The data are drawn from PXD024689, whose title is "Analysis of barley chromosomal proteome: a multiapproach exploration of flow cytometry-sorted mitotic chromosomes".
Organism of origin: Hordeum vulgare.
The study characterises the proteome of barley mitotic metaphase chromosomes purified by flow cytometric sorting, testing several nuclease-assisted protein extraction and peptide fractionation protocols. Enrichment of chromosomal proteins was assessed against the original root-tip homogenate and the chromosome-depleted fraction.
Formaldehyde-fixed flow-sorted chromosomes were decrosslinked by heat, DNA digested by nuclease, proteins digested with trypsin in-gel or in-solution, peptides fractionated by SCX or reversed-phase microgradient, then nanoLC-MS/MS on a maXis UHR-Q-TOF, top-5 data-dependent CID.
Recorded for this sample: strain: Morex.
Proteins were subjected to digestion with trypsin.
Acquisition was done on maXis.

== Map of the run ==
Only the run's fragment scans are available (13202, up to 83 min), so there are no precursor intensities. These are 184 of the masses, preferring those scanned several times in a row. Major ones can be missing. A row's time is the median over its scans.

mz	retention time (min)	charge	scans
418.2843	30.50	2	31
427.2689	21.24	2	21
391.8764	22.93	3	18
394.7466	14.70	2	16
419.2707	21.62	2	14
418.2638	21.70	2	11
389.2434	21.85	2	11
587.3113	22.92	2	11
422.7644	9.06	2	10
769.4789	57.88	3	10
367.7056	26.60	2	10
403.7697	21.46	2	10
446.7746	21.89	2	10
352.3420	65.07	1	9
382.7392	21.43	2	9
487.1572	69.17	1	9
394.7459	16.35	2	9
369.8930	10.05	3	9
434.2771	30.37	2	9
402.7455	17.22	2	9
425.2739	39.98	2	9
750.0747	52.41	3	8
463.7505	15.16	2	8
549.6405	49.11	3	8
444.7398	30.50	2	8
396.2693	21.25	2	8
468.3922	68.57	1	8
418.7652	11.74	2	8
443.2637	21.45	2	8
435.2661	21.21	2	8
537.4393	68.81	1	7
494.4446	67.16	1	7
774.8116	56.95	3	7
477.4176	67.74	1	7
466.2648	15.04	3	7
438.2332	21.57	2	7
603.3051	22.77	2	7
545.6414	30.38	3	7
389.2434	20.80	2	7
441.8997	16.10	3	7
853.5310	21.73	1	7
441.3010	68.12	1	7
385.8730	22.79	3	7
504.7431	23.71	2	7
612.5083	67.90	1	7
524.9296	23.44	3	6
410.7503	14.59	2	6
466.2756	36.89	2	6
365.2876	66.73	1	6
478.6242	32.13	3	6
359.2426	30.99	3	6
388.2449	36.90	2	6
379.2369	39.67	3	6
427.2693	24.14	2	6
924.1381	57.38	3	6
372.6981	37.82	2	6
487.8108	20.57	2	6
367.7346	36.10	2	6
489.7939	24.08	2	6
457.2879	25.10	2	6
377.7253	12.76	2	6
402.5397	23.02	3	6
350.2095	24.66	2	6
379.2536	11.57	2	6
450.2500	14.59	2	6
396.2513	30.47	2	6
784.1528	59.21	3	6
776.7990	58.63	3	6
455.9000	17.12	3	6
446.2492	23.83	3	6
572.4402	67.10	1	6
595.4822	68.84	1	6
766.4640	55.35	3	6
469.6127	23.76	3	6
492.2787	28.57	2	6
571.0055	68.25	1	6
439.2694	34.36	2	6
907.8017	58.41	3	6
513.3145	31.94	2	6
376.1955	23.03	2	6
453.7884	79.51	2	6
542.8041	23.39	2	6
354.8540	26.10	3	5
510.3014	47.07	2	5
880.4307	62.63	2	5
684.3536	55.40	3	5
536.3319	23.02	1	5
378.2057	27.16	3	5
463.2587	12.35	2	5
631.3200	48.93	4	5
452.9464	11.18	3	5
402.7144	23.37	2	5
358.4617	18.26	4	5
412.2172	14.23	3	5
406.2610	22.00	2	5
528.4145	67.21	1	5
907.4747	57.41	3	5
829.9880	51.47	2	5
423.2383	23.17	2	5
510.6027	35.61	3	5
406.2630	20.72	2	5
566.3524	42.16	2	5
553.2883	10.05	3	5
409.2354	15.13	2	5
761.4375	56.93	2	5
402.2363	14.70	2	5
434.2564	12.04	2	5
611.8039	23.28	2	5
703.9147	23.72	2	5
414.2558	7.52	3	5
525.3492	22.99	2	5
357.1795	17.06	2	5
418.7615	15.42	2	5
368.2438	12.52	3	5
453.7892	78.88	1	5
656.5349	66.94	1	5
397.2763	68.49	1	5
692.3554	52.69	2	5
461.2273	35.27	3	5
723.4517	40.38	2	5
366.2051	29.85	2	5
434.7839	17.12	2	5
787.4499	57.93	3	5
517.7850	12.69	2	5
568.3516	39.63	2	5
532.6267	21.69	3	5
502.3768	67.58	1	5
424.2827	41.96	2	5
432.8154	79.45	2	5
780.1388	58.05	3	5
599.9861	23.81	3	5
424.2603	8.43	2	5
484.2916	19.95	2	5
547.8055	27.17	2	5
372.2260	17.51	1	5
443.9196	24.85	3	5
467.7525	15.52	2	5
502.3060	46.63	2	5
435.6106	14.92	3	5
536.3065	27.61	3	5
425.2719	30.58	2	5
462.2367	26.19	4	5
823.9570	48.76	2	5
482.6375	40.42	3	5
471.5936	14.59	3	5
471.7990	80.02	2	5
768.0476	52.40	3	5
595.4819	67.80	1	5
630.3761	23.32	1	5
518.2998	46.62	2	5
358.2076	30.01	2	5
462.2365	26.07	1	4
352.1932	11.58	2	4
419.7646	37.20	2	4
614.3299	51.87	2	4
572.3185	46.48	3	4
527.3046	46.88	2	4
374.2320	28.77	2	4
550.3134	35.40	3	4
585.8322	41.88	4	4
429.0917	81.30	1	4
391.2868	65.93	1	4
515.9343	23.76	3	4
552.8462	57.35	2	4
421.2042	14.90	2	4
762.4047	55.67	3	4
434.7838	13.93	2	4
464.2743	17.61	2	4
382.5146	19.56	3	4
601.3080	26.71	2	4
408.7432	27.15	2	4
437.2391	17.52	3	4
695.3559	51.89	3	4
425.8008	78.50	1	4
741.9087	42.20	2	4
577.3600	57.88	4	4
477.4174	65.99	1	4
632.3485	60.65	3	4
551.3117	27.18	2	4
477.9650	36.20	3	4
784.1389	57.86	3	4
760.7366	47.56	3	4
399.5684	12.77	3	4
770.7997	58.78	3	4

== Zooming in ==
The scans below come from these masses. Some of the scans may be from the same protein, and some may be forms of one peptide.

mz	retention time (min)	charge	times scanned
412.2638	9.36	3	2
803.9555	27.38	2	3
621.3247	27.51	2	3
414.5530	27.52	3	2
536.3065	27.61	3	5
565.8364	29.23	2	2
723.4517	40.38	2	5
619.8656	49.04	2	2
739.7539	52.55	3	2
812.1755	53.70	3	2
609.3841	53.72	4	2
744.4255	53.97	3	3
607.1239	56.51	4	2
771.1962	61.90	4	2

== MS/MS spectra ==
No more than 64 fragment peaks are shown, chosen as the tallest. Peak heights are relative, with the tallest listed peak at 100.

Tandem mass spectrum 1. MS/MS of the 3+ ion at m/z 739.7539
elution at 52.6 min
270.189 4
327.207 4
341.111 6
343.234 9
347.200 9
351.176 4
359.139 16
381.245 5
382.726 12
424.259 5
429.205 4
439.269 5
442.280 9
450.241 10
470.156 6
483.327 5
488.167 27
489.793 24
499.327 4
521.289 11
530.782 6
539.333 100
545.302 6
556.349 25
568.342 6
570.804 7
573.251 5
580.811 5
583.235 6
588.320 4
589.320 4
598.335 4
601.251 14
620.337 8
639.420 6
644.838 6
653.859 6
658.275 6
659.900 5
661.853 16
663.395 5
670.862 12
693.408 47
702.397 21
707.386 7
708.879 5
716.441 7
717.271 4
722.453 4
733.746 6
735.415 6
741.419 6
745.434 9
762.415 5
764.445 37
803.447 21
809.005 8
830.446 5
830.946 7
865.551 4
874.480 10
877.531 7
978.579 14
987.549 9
Labelled peaks:
343.234	y3
499.327	y5
556.349	y6
693.408	y7
764.445	y8
382.726	y8++
877.531	y9
439.269	y9++
978.579	y10
489.793	y10++
539.333	y11++
659.900	y14++
716.441	y15++
809.005	y17++
865.551	y18++
663.395	y20+++
488.167	b4
601.251	b5
658.275	b6
570.804	b11++
620.337	b12++
670.862	b13++
987.549	b20++
341.111	b3-H2O
470.156	b4-H2O
583.235	b5-H2O
661.853	b13-H2O++
573.251	a5
733.746	p-H2O+++
Potential peptides:
1. NDEELGKLLAGVTIAHGGVVPK (99%)

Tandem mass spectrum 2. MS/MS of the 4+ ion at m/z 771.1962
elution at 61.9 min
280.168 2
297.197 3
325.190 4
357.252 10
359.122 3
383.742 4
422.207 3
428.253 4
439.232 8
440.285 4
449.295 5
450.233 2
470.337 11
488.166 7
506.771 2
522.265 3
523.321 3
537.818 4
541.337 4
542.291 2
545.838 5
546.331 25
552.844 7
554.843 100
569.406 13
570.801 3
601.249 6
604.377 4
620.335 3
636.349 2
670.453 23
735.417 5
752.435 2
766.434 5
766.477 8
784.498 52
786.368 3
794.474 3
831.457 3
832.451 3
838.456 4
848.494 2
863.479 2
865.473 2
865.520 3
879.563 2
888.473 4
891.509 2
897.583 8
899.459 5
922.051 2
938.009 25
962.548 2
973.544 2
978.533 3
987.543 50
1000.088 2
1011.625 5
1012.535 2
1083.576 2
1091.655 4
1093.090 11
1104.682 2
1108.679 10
Labelled peaks:
357.252	y3
470.337	y4
569.406	y5
670.453	y6
784.498	y7
897.583	y8
449.295	y8++
1011.625	y9
1108.679	y10
554.843	y10++
604.377	y11++
922.051	y18++
1000.088	y20++
359.122	b3
488.166	b4
601.249	b5
786.368	b7
899.459	b8
450.233	b8++
1012.535	b9
506.771	b9++
1083.576	b10
542.291	b10++
570.801	b11++
620.335	b12++
831.457	b16++
888.473	b18++
938.009	b19++
987.543	b20++
1093.090	b22++
838.456	b25+++
440.285	y8-H2O++
1091.655	y10-NH3
545.838	y10-H2O++
546.331	y10-NH3++
978.533	b20-H2O++
325.190	int(PNI)
428.253	int(ELGK)
439.232	int(PNIN)
Potential peptides:
1. NDEELGKLLAGVTIAHGGVVPNINTVLLPK (99%)

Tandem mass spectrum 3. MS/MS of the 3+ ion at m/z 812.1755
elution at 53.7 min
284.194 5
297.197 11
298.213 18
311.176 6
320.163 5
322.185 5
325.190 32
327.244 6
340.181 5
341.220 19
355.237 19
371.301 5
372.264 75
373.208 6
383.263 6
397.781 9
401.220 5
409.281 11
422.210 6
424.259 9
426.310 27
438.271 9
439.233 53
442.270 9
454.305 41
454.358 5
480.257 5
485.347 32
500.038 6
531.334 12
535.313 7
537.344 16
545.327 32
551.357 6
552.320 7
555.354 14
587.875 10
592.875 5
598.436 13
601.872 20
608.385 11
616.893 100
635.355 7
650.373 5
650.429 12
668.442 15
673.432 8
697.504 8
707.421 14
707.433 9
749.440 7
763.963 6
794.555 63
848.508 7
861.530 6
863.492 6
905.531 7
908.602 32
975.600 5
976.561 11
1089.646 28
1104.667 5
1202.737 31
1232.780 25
Labelled peaks:
372.264	y3
485.347	y4
598.436	y5
697.504	y6
794.555	y7
397.781	y7++
908.602	y8
1232.780	y11
616.893	y11++
673.432	y12++
1104.667	y22++
298.213	b3
355.237	b4
454.305	b5
555.354	b6
668.442	b7
1089.646	b12
545.327	b12++
1202.737	b13
601.872	b13++
707.421	b15++
763.963	b16++
975.600	b20++
608.385	y11-NH3++
537.344	b6-H2O
650.429	b7-H2O
426.310	a5
325.190	int(IPN)
341.220	int(LAGV)
424.259	int(VIPN)
438.271	int(IPNI)
439.233	int(PNIN)
635.355	int(PNINPV)
Potential peptides:
1. LLAGVTIAHGGVIPNINPVLLPKK (65%)
2. LLAGVTIAHGGVLPNINPVLLPKK (30%)

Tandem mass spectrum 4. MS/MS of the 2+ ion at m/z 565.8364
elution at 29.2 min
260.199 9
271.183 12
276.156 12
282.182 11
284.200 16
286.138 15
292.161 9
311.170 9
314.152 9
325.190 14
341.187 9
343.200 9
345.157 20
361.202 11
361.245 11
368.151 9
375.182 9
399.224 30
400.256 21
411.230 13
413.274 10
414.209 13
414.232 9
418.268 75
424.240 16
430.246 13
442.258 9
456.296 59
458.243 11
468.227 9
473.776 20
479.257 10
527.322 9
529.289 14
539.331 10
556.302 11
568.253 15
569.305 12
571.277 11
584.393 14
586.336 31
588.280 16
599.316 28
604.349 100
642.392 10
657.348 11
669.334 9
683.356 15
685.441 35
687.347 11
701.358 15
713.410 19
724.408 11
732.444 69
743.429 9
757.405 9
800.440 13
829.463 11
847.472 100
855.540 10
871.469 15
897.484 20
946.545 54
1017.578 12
Labelled peaks:
260.199	y2
361.245	y3
418.268	y4
604.349	y5
732.444	y6
847.472	y7
424.240	y7++
946.545	y8
473.776	y8++
1017.578	y9
284.200	b3
399.224	b4
527.322	b5
713.410	b6
871.469	b8
400.256	y4-H2O
586.336	y5-H2O
829.463	y7-H2O
343.200	int(VDK)
345.157	int(WGT)
458.243	int(WGTL)
Potential peptides:
1. LAVDKWGTLK (99%)

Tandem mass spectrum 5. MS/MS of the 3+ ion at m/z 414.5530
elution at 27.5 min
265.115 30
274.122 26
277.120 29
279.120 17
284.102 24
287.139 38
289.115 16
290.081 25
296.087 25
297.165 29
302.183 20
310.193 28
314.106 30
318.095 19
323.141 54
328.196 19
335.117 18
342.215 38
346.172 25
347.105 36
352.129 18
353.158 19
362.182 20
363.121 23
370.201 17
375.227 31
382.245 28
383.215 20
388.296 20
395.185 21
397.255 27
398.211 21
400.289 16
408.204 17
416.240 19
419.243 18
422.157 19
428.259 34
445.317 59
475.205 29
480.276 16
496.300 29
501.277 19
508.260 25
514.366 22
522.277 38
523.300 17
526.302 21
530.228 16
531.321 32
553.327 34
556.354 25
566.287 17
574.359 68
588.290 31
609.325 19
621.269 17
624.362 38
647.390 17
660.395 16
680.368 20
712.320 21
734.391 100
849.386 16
Labelled peaks:
388.296	y3
445.317	y4
574.359	y5
734.391	y6
508.260	b4
556.354	y5-H2O
Potential peptides:
1. FVNFC[Carbamidomethyl]EGKLK (90%)

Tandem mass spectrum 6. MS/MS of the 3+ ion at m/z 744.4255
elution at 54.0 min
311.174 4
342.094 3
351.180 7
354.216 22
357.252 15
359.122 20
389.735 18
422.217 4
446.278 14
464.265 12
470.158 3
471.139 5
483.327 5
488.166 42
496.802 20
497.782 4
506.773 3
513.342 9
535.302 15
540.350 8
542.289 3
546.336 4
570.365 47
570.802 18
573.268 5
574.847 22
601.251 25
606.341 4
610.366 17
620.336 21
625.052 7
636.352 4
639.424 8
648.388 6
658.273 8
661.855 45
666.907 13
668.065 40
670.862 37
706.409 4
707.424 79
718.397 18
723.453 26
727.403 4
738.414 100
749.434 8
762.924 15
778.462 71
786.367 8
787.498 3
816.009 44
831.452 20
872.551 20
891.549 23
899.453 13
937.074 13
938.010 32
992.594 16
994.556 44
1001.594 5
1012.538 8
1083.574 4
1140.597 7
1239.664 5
Labelled peaks:
357.252	y3
513.342	y5
570.365	y6
707.424	y7
354.216	y7++
778.462	y8
389.735	y8++
891.549	y9
446.278	y9++
992.594	y10
496.802	y10++
546.336	y11++
574.847	y12++
610.366	y13++
666.907	y14++
723.453	y15++
787.498	y16++
816.009	y17++
872.551	y18++
937.074	y19++
625.052	y19+++
1001.594	y20++
668.065	y20+++
706.409	y21+++
359.122	b3
488.166	b4
601.251	b5
658.273	b6
786.367	b7
899.453	b8
1012.538	b9
506.773	b9++
1083.574	b10
542.289	b10++
1140.597	b11
570.802	b11++
1239.664	b12
620.336	b12++
670.862	b13++
727.403	b14++
762.924	b15++
831.452	b16++
938.010	b19++
994.556	b20++
342.094	b3-NH3
470.158	b4-H2O
471.139	b4-NH3
661.855	b13-H2O++
718.397	b14-H2O++
738.414	p-H2O+++
351.180	int(HGGV)
Potential peptides:
1. NDEELGKLLAGVTIAHGGVIPK (99%)

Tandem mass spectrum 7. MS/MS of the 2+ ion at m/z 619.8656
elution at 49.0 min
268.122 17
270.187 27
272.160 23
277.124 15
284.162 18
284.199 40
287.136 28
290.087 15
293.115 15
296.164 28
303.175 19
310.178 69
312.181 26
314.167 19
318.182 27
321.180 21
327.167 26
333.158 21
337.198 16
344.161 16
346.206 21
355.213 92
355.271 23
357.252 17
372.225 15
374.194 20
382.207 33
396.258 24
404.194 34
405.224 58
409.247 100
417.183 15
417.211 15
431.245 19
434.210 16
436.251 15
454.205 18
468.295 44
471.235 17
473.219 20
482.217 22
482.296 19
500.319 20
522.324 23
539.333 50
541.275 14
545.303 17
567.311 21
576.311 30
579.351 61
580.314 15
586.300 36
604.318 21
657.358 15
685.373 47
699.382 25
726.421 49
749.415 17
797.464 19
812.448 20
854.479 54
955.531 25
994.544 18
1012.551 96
Labelled peaks:
310.178	y2
409.247	y3
522.324	y4
579.351	y5
726.421	y6
797.464	y7
854.479	y8
955.531	y9
1012.551	y10
284.199	b3
994.544	y10-H2O
699.382	b8-H2O
272.160	int(LGT)
287.136	int(GTGA)
318.182	int(FGI)
333.158	int(GAFG)
Potential peptides:
1. ILGTGAFGIVYK (99%)

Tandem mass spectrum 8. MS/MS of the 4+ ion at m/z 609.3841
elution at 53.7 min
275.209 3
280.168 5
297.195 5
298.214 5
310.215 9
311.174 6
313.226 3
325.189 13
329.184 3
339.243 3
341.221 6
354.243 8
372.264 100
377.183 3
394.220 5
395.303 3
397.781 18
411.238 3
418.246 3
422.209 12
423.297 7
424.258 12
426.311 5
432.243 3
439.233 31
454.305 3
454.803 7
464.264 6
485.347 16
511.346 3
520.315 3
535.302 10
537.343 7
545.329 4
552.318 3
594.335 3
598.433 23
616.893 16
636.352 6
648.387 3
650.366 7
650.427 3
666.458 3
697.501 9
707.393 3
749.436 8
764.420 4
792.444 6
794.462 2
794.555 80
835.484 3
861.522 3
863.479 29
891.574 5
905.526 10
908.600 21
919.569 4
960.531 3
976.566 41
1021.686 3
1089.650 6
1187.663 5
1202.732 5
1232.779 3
Labelled peaks:
275.209	y2
372.264	y3
485.347	y4
598.433	y5
697.501	y6
794.555	y7
397.781	y7++
908.600	y8
454.803	y8++
1021.686	y9
511.346	y9++
1232.779	y11
616.893	y11++
298.214	b3
454.305	b5
1089.650	b12
545.329	b12++
1202.732	b13
891.574	y8-NH3
537.343	b6-H2O
650.427	b7-H2O
426.311	a5
310.215	int(VIP)
311.174	int(NPV)
325.189	int(IPN)
329.184	int(AGVT)
339.243	int(LPK)
341.221	int(LAGV)
423.297	int(PVLL)
424.258	int(VIPN)
439.233	int(PNIN)
Potential peptides:
1. LLAGVTIAHGGVIPNINPVLLPKK (65%)
2. LLAGVTIAHGGVLPNINPVLLPKK (30%)

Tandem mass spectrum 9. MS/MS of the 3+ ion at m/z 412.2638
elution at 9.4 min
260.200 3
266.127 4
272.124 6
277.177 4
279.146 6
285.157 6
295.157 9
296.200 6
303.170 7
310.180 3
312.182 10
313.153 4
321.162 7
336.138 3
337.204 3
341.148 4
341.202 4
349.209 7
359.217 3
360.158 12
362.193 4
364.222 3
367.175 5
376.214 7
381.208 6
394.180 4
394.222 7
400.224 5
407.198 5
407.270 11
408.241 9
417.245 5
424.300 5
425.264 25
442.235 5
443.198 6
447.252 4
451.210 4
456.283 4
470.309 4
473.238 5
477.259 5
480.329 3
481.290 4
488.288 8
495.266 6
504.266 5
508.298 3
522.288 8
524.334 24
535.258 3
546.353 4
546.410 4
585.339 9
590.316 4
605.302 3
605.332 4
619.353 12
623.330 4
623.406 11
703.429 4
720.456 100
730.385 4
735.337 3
Labelled peaks:
312.182	y2
425.264	y3
524.334	y4
623.406	y5
720.456	y6
295.157	y2-NH3
408.241	y3-NH3
703.429	y6-NH3
285.157	int(SSK-H2O)
296.200	int(PVV)
303.170	int(SSK)
400.224	int(SSKP)
Potential peptides:
1. VLSSKPVVLHR (99%)

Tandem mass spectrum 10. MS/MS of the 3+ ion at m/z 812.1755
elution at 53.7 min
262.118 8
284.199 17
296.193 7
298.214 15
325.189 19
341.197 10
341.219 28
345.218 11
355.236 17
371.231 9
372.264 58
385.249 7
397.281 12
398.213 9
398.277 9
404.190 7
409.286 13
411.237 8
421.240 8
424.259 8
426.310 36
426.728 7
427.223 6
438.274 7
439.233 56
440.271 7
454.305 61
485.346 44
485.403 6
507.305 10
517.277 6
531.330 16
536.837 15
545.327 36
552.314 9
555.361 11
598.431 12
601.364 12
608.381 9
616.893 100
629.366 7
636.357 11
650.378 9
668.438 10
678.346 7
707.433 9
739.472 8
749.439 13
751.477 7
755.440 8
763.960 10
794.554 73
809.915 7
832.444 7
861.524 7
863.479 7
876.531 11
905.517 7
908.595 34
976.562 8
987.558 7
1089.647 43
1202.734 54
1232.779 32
Labelled peaks:
372.264	y3
485.346	y4
598.431	y5
794.554	y7
908.595	y8
1232.779	y11
616.893	y11++
751.477	y14++
298.214	b3
355.236	b4
454.305	b5
668.438	b7
739.472	b8
876.531	b9
1089.647	b12
545.327	b12++
1202.734	b13
763.960	b16++
608.381	y11-NH3++
755.440	b16-NH3++
426.310	a5
325.189	int(IPN)
341.219	int(LAGV)
371.231	int(GVTI)
385.249	int(VTIA)
424.259	int(VIPN)
438.274	int(IPNI)
439.233	int(PNIN)
Potential peptides:
1. LLAGVTIAHGGVIPNINPVLLPKK (65%)
2. LLAGVTIAHGGVLPNINPVLLPKK (30%)

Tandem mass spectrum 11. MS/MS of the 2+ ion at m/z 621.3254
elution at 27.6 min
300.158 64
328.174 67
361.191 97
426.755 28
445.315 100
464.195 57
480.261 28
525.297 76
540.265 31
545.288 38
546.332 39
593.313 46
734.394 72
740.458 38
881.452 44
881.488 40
Labelled peaks:
445.315	y4
734.394	y6
881.452	y7
361.191	b3
Potential peptides:
1. FVNFC[Carbamidomethyl]EGKLK (90%)

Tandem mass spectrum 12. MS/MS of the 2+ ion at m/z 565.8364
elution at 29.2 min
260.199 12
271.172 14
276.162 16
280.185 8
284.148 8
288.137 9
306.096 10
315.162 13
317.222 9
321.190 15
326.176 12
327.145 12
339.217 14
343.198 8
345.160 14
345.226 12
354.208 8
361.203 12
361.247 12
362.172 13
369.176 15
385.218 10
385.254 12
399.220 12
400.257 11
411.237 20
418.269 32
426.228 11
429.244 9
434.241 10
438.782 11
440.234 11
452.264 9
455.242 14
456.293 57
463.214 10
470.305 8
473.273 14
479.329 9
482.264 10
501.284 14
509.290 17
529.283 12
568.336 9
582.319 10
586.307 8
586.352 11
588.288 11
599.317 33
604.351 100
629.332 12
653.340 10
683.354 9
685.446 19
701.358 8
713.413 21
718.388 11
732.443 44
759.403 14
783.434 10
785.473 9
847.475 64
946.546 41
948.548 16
The same precursor as scan 4 and at about the same time. The peaks in common include scan 4's b6, y2, y3, y4, y5, y6, y7 and y8.
Labelled peaks:
260.199	y2
361.247	y3
418.269	y4
604.351	y5
732.443	y6
847.475	y7
946.546	y8
509.290	y9++
713.413	b6
400.257	y4-H2O
327.145	int(WGT-H2O)
343.198	int(VDK)
345.160	int(WGT)
529.283	int(VDKW)
Potential peptides:
1. LAVDKWGTLK (99%)

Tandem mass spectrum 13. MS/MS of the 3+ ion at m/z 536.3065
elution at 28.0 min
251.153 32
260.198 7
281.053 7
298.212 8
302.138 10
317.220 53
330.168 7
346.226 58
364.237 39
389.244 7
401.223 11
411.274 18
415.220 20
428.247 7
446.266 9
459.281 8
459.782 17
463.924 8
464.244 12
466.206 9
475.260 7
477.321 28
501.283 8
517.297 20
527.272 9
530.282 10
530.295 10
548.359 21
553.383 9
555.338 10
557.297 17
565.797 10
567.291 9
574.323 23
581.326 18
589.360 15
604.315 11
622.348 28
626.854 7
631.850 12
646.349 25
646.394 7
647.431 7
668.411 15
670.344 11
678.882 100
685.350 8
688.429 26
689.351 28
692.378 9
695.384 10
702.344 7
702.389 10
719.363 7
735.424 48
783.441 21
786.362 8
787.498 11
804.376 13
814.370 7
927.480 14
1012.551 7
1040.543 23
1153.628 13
Labelled peaks:
317.220	y3
446.266	y4
804.376	y7
530.282	y9++
565.797	y10++
678.882	y12++
735.424	y13++
251.153	b2
364.237	b3
477.321	b4
548.359	b5
647.431	b6
581.326	b10++
702.389	b12++
557.297	y5-H2O
786.362	y7-H2O
346.226	b3-H2O
298.212	int(LLA)
Potential peptides:
1. HLLLAVRNDEELGK (95%)

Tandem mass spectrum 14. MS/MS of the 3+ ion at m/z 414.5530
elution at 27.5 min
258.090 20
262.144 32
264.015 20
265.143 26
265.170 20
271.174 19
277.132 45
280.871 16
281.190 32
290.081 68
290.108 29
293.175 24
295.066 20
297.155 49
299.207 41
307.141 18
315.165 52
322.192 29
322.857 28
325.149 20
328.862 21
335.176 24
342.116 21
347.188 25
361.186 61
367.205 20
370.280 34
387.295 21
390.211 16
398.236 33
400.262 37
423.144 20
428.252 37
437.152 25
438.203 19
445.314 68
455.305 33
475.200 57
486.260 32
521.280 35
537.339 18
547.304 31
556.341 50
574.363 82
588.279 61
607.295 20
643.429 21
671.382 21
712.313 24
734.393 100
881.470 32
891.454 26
The same precursor as scan 5 and at about the same time. The peaks in common include scan 5's y4, y5 and y6.
Labelled peaks:
445.314	y4
574.363	y5
734.393	y6
881.470	y7
361.186	b3
556.341	y5-H2O
428.252	int(EGKL)
437.152	int(FC[Carbamidomethyl]E)
475.200	int(C[Carbamidomethyl]EGK)
Potential peptides:
1. FVNFC[Carbamidomethyl]EGKLK (90%)

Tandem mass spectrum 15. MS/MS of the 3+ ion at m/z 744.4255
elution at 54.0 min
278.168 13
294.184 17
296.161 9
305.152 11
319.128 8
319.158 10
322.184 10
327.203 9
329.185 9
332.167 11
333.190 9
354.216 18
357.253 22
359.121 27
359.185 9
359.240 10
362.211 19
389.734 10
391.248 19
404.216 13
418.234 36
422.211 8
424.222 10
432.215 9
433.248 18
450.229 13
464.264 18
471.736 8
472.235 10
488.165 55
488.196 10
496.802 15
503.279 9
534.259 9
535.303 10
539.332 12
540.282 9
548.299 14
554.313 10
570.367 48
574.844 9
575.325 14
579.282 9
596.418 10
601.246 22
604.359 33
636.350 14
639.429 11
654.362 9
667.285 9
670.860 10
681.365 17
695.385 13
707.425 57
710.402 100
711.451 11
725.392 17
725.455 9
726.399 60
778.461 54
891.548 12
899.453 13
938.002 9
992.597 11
The same precursor as scan 6 and at about the same time. Recurring here: that scan's y7, y7++, y8, y8++, y9, y10, y10++ and y12++.
Labelled peaks:
357.253	y3
570.367	y6
707.425	y7
354.216	y7++
778.461	y8
389.734	y8++
891.548	y9
992.597	y10
496.802	y10++
574.844	y12++
359.121	b3
488.165	b4
601.246	b5
899.453	b8
450.229	b8++
670.860	b13++
938.002	b19++
327.203	int(GGVI)
329.185	int(AGVT)
Potential peptides:
1. NDEELGKLLAGVTIAHGGVIPK (99%)

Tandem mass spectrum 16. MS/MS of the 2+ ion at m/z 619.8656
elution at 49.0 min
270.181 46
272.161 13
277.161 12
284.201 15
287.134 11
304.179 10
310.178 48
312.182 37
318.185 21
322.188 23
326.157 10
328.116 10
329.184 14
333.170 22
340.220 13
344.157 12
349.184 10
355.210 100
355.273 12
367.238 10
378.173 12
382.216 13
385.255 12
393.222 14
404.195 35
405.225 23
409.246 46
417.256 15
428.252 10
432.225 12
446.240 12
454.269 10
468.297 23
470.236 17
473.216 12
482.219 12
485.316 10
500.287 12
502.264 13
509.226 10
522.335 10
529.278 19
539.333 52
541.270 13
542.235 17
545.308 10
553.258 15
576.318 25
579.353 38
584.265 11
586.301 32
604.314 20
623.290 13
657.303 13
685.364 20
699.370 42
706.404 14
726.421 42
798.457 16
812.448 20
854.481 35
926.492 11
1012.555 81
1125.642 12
The same precursor as scan 7 and at about the same time. Recurring here: that scan's b3, y2, y3, y4, y5, y6, y8 and y10.
Labelled peaks:
310.178	y2
409.246	y3
522.335	y4
579.353	y5
726.421	y6
854.481	y8
1012.555	y10
1125.642	y11
284.201	b3
367.238	b4-H2O
270.181	int(GIV)
272.161	int(LGT)
287.134	int(GTGA)
318.185	int(FGI)
329.184	int(LGTG)
Potential peptides:
1. ILGTGAFGIVYK (99%)

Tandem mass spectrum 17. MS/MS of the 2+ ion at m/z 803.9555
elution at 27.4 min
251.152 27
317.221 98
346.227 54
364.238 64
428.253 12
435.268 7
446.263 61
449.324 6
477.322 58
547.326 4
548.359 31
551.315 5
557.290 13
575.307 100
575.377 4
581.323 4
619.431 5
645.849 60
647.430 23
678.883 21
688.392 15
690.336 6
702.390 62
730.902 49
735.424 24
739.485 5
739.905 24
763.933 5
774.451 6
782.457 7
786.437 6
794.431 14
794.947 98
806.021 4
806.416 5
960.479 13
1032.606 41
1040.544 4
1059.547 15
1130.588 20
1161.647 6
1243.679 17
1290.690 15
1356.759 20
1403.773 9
Same neutral mass as scan 13, in a different charge state. Shared peaks include scan 13's b5, b6, b10++, b12++, y3, y4, y12++ and y13++.
Labelled peaks:
317.221	y3
446.263	y4
575.307	y5
690.336	y6
960.479	y8
1059.547	y9
1130.588	y10
1243.679	y11
1356.759	y12
678.883	y12++
735.424	y13++
251.152	b2
364.238	b3
477.322	b4
548.359	b5
647.430	b6
1032.606	b9
1161.647	b10
581.323	b10++
1290.690	b11
645.849	b11++
1403.773	b12
702.390	b12++
730.902	b13++
428.253	y4-H2O
346.227	b3-H2O
449.324	a4
619.431	a6
794.947	p-H2O++
Potential peptides:
1. HLLLAVRNDEELGK (99%)

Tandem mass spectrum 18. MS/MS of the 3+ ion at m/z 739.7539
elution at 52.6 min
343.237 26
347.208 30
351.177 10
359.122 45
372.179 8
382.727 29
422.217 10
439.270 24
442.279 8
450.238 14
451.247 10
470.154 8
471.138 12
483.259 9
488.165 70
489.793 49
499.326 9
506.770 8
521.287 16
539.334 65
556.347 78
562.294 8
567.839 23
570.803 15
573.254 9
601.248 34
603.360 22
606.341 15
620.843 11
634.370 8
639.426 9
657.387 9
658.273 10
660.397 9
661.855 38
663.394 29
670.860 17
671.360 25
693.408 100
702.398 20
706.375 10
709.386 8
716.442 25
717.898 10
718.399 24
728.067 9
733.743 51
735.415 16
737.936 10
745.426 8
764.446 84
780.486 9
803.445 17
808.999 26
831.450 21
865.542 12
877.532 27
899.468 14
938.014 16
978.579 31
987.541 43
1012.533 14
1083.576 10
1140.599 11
The same precursor as scan 1 and at about the same time. The peaks in common include that scan's y9++, y10, y10++, y11++, y15++, y17++, y18++ and y20+++.
Labelled peaks:
343.237	y3
499.326	y5
556.347	y6
693.408	y7
347.208	y7++
764.446	y8
382.727	y8++
877.532	y9
439.270	y9++
978.579	y10
489.793	y10++
539.334	y11++
567.839	y12++
603.360	y13++
716.442	y15++
780.486	y16++
808.999	y17++
865.542	y18++
663.394	y20+++
359.122	b3
488.165	b4
601.248	b5
658.273	b6
1012.533	b9
506.770	b9++
1083.576	b10
1140.599	b11
570.803	b11++
670.860	b13++
831.450	b16++
938.014	b19++
987.541	b20++
470.154	b4-H2O
471.138	b4-NH3
562.294	b11-NH3++
661.855	b13-H2O++
718.399	b14-H2O++
573.254	a5
733.743	p-H2O+++
351.177	int(HGGV)
372.179	int(EEL)
671.360	b13++ isotope
Potential peptides:
1. NDEELGKLLAGVTIAHGGVVPK (99%)

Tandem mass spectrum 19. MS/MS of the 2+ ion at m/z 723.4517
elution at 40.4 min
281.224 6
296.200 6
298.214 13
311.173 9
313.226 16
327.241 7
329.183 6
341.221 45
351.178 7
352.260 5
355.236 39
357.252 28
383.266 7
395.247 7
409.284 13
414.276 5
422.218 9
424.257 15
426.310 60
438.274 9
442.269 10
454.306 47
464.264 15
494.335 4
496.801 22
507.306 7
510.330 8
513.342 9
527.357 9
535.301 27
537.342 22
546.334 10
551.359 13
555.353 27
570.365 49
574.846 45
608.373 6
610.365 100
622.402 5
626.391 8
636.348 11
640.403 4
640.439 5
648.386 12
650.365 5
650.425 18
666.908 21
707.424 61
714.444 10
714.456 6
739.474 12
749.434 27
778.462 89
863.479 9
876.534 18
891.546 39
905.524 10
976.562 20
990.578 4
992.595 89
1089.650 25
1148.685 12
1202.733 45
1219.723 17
Compared with scan 6, this peptide measures about 785.37 Da lighter. The peaks in common include that scan's y8, y9, y10, y10++, y11++, y12++, y13++ and y14++. Moved by the same mass: scan 6's b10 to 298.214 (b3 here), b11 to 355.236 (b4 here), b12 to 454.306 (b5 here).
Labelled peaks:
357.252	y3
513.342	y5
570.365	y6
707.424	y7
778.462	y8
891.546	y9
992.595	y10
496.801	y10++
546.334	y11++
1148.685	y12
574.846	y12++
1219.723	y13
610.365	y13++
666.908	y14++
298.214	b3
355.236	b4
454.306	b5
555.353	b6
739.474	b8
876.534	b9
990.578	b11
1089.650	b12
1202.733	b13
537.342	b6-H2O
650.425	b7-H2O
327.241	a4
426.310	a5
527.357	a6
714.444	p-H2O++
329.183	int(AGVT)
341.221	int(LAGV)
351.178	int(HGGV)
Potential peptides:
1. LLAGVTIAHGGVIPK (99%)

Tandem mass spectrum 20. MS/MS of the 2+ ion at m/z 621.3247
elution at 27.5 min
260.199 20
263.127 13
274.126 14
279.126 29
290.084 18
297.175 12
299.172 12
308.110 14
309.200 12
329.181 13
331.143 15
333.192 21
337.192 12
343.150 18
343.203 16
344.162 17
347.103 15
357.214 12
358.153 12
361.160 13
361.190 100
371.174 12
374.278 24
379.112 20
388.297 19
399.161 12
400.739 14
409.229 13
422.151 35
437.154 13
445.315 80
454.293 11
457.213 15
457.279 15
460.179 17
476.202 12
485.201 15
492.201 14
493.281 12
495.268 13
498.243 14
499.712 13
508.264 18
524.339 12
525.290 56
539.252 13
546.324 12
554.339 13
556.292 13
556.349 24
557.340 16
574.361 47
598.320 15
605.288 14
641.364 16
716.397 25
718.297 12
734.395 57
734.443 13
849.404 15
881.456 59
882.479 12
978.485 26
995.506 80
The same precursor as scan 11 and at about the same time. Shared peaks include that scan's b3, y4, y6 and y7.
Labelled peaks:
260.199	y2
388.297	y3
445.315	y4
574.361	y5
734.395	y6
881.456	y7
995.506	y8
361.190	b3
508.264	b4
556.349	y5-H2O
557.340	y5-NH3
978.485	y8-NH3
344.162	b3-NH3
333.192	a3
290.084	int(C[Carbamidomethyl]E)
308.110	int(FC[Carbamidomethyl])
347.103	int(C[Carbamidomethyl]EG)
422.151	int(NFC[Carbamidomethyl])
437.154	int(FC[Carbamidomethyl]E)
Potential peptides:
1. FVNFC[Carbamidomethyl]EGKLK (99%)

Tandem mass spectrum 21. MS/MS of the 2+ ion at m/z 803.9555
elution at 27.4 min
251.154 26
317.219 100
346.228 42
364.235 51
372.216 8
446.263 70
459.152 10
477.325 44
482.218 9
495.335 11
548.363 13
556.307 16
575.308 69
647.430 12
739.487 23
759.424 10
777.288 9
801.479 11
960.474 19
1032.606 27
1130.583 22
The same precursor as scan 17 and at about the same time. Shared peaks include scan 17's b5, b6, b9, y3, y4, y5, y8 and y10.
Labelled peaks:
317.219	y3
446.263	y4
575.308	y5
960.474	y8
1130.583	y10
251.154	b2
364.235	b3
477.325	b4
548.363	b5
647.430	b6
1032.606	b9
346.228	b3-H2O
Potential peptides:
1. HLLLAVRNDEELGK (99%)

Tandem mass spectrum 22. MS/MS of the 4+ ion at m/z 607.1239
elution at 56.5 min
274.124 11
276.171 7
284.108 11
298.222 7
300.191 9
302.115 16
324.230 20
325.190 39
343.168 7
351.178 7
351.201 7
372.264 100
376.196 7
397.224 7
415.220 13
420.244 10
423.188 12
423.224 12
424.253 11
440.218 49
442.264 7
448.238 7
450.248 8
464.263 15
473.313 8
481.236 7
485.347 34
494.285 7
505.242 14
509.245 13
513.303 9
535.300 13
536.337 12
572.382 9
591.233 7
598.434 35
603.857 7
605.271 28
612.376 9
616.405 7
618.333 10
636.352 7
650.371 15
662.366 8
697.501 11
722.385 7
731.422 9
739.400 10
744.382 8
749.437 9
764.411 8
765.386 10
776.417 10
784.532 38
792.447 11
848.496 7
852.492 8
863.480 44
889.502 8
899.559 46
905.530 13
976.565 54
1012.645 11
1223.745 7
Labelled peaks:
372.264	y3
485.347	y4
598.434	y5
697.501	y6
784.532	y7
899.559	y8
1012.645	y9
1223.745	y11
612.376	y11++
603.857	y11-NH3++
905.530	b19-H2O++
324.230	int(LLP)
325.190	int(IPN)
351.178	int(HGGV)
415.220	int(IN[Deamidated]SV)
440.218	int(PNIN[Deamidated])
Potential peptides:
1. LLAGVTIAHGGVIPNIN[Deamidated]SVLLPKK (90%)

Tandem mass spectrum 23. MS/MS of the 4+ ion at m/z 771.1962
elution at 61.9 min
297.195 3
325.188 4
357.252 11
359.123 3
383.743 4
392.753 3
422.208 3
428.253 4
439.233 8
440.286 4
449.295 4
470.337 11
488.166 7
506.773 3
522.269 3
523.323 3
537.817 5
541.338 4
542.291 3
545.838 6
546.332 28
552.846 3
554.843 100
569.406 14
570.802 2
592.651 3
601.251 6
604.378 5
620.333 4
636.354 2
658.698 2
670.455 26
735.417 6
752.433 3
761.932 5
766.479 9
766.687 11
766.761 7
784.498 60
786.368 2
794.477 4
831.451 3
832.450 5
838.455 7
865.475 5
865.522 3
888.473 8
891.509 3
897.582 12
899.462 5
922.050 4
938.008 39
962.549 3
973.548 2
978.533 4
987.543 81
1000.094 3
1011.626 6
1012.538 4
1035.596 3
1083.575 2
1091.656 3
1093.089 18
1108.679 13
The same precursor as scan 2 and at about the same time. The peaks in common include that scan's y8, y8++, y9, y10, y10++, y11++, y18++ and y20++.
Labelled peaks:
357.252	y3
470.337	y4
569.406	y5
670.455	y6
784.498	y7
392.753	y7++
897.582	y8
449.295	y8++
1011.626	y9
1108.679	y10
554.843	y10++
604.378	y11++
922.050	y18++
1000.094	y20++
359.123	b3
488.166	b4
601.251	b5
786.368	b7
1012.538	b9
506.773	b9++
1083.575	b10
542.291	b10++
570.802	b11++
620.333	b12++
831.451	b16++
888.473	b18++
592.651	b18+++
938.008	b19++
987.543	b20++
658.698	b20+++
1093.089	b22++
766.761	b23+++
838.455	b25+++
383.743	y7-H2O++
440.286	y8-H2O++
1091.656	y10-NH3
545.838	y10-H2O++
546.332	y10-NH3++
978.533	b20-H2O++
766.687	p-H2O++++
325.188	int(PNI)
428.253	int(ELGK)
439.233	int(PNIN)
Potential peptides:
1. NDEELGKLLAGVTIAHGGVVPNINTVLLPK (99%)

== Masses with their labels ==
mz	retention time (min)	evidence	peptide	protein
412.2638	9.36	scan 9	VLSSKPVVLHR	Predicted protein (F2D351)
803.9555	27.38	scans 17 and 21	HLLLAVRNDEELGK	a variant or close relative of Histone H2A (A0A8I6YSV9)
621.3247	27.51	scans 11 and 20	FVNFC[Carbamidomethyl]EGKLK	Methylenetetrahydrofolate reductase (A0A8I6YWJ4)
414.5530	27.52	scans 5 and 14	FVNFC[Carbamidomethyl]EGKLK	Methylenetetrahydrofolate reductase (A0A8I6YWJ4)
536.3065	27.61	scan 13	HLLLAVRNDEELGK	a variant or close relative of Histone H2A (A0A8I6YSV9)
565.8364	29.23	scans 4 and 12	LAVDKWGTLK	Predicted protein (F2D351)
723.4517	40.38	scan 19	LLAGVTIAHGGVIPK	a variant or close relative of Histone H2A (A0A8I6YSV9)
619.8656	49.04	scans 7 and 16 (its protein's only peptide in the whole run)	ILGTGAFGIVYK	Rpr1 (rests on one peptide)
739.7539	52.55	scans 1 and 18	NDEELGKLLAGVTIAHGGVVPK	a variant or close relative of Histone H2A (A0A8I6YSV9)
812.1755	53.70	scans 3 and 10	LLAGVTIAHGGVIPNINPVLLPKK (I or L uncertain)	a variant or close relative of Histone H2A (A0A8I6YSV9)
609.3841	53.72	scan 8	LLAGVTIAHGGVIPNINPVLLPKK (I or L uncertain)	a variant or close relative of Histone H2A (A0A8I6YSV9)
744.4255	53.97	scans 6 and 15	NDEELGKLLAGVTIAHGGVIPK	a variant or close relative of Histone H2A (A0A8I6YSV9)
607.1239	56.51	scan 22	LLAGVTIAHGGVIPNIN[Deamidated]SVLLPKK	a variant or close relative of Histone H2A (A0A8I6YSV9)
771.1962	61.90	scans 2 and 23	NDEELGKLLAGVTIAHGGVVPNINTVLLPK	a variant or close relative of Histone H2A (A0A8I6YSV9)

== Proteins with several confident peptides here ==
- Scans 1, 2, 3, 6, 8, 10, 13, 15, 17, 18, 19, 21, 22 and 23: 7 peptides of Histone H2A (LOC123413589, A0A8I6YSV9) or of its close relatives.
- Scans 4, 9 and 12: 2 peptides of Predicted protein (LOC123425748, F2D351). These scans cover residues 22-32 and 91-100 of its 128 residues.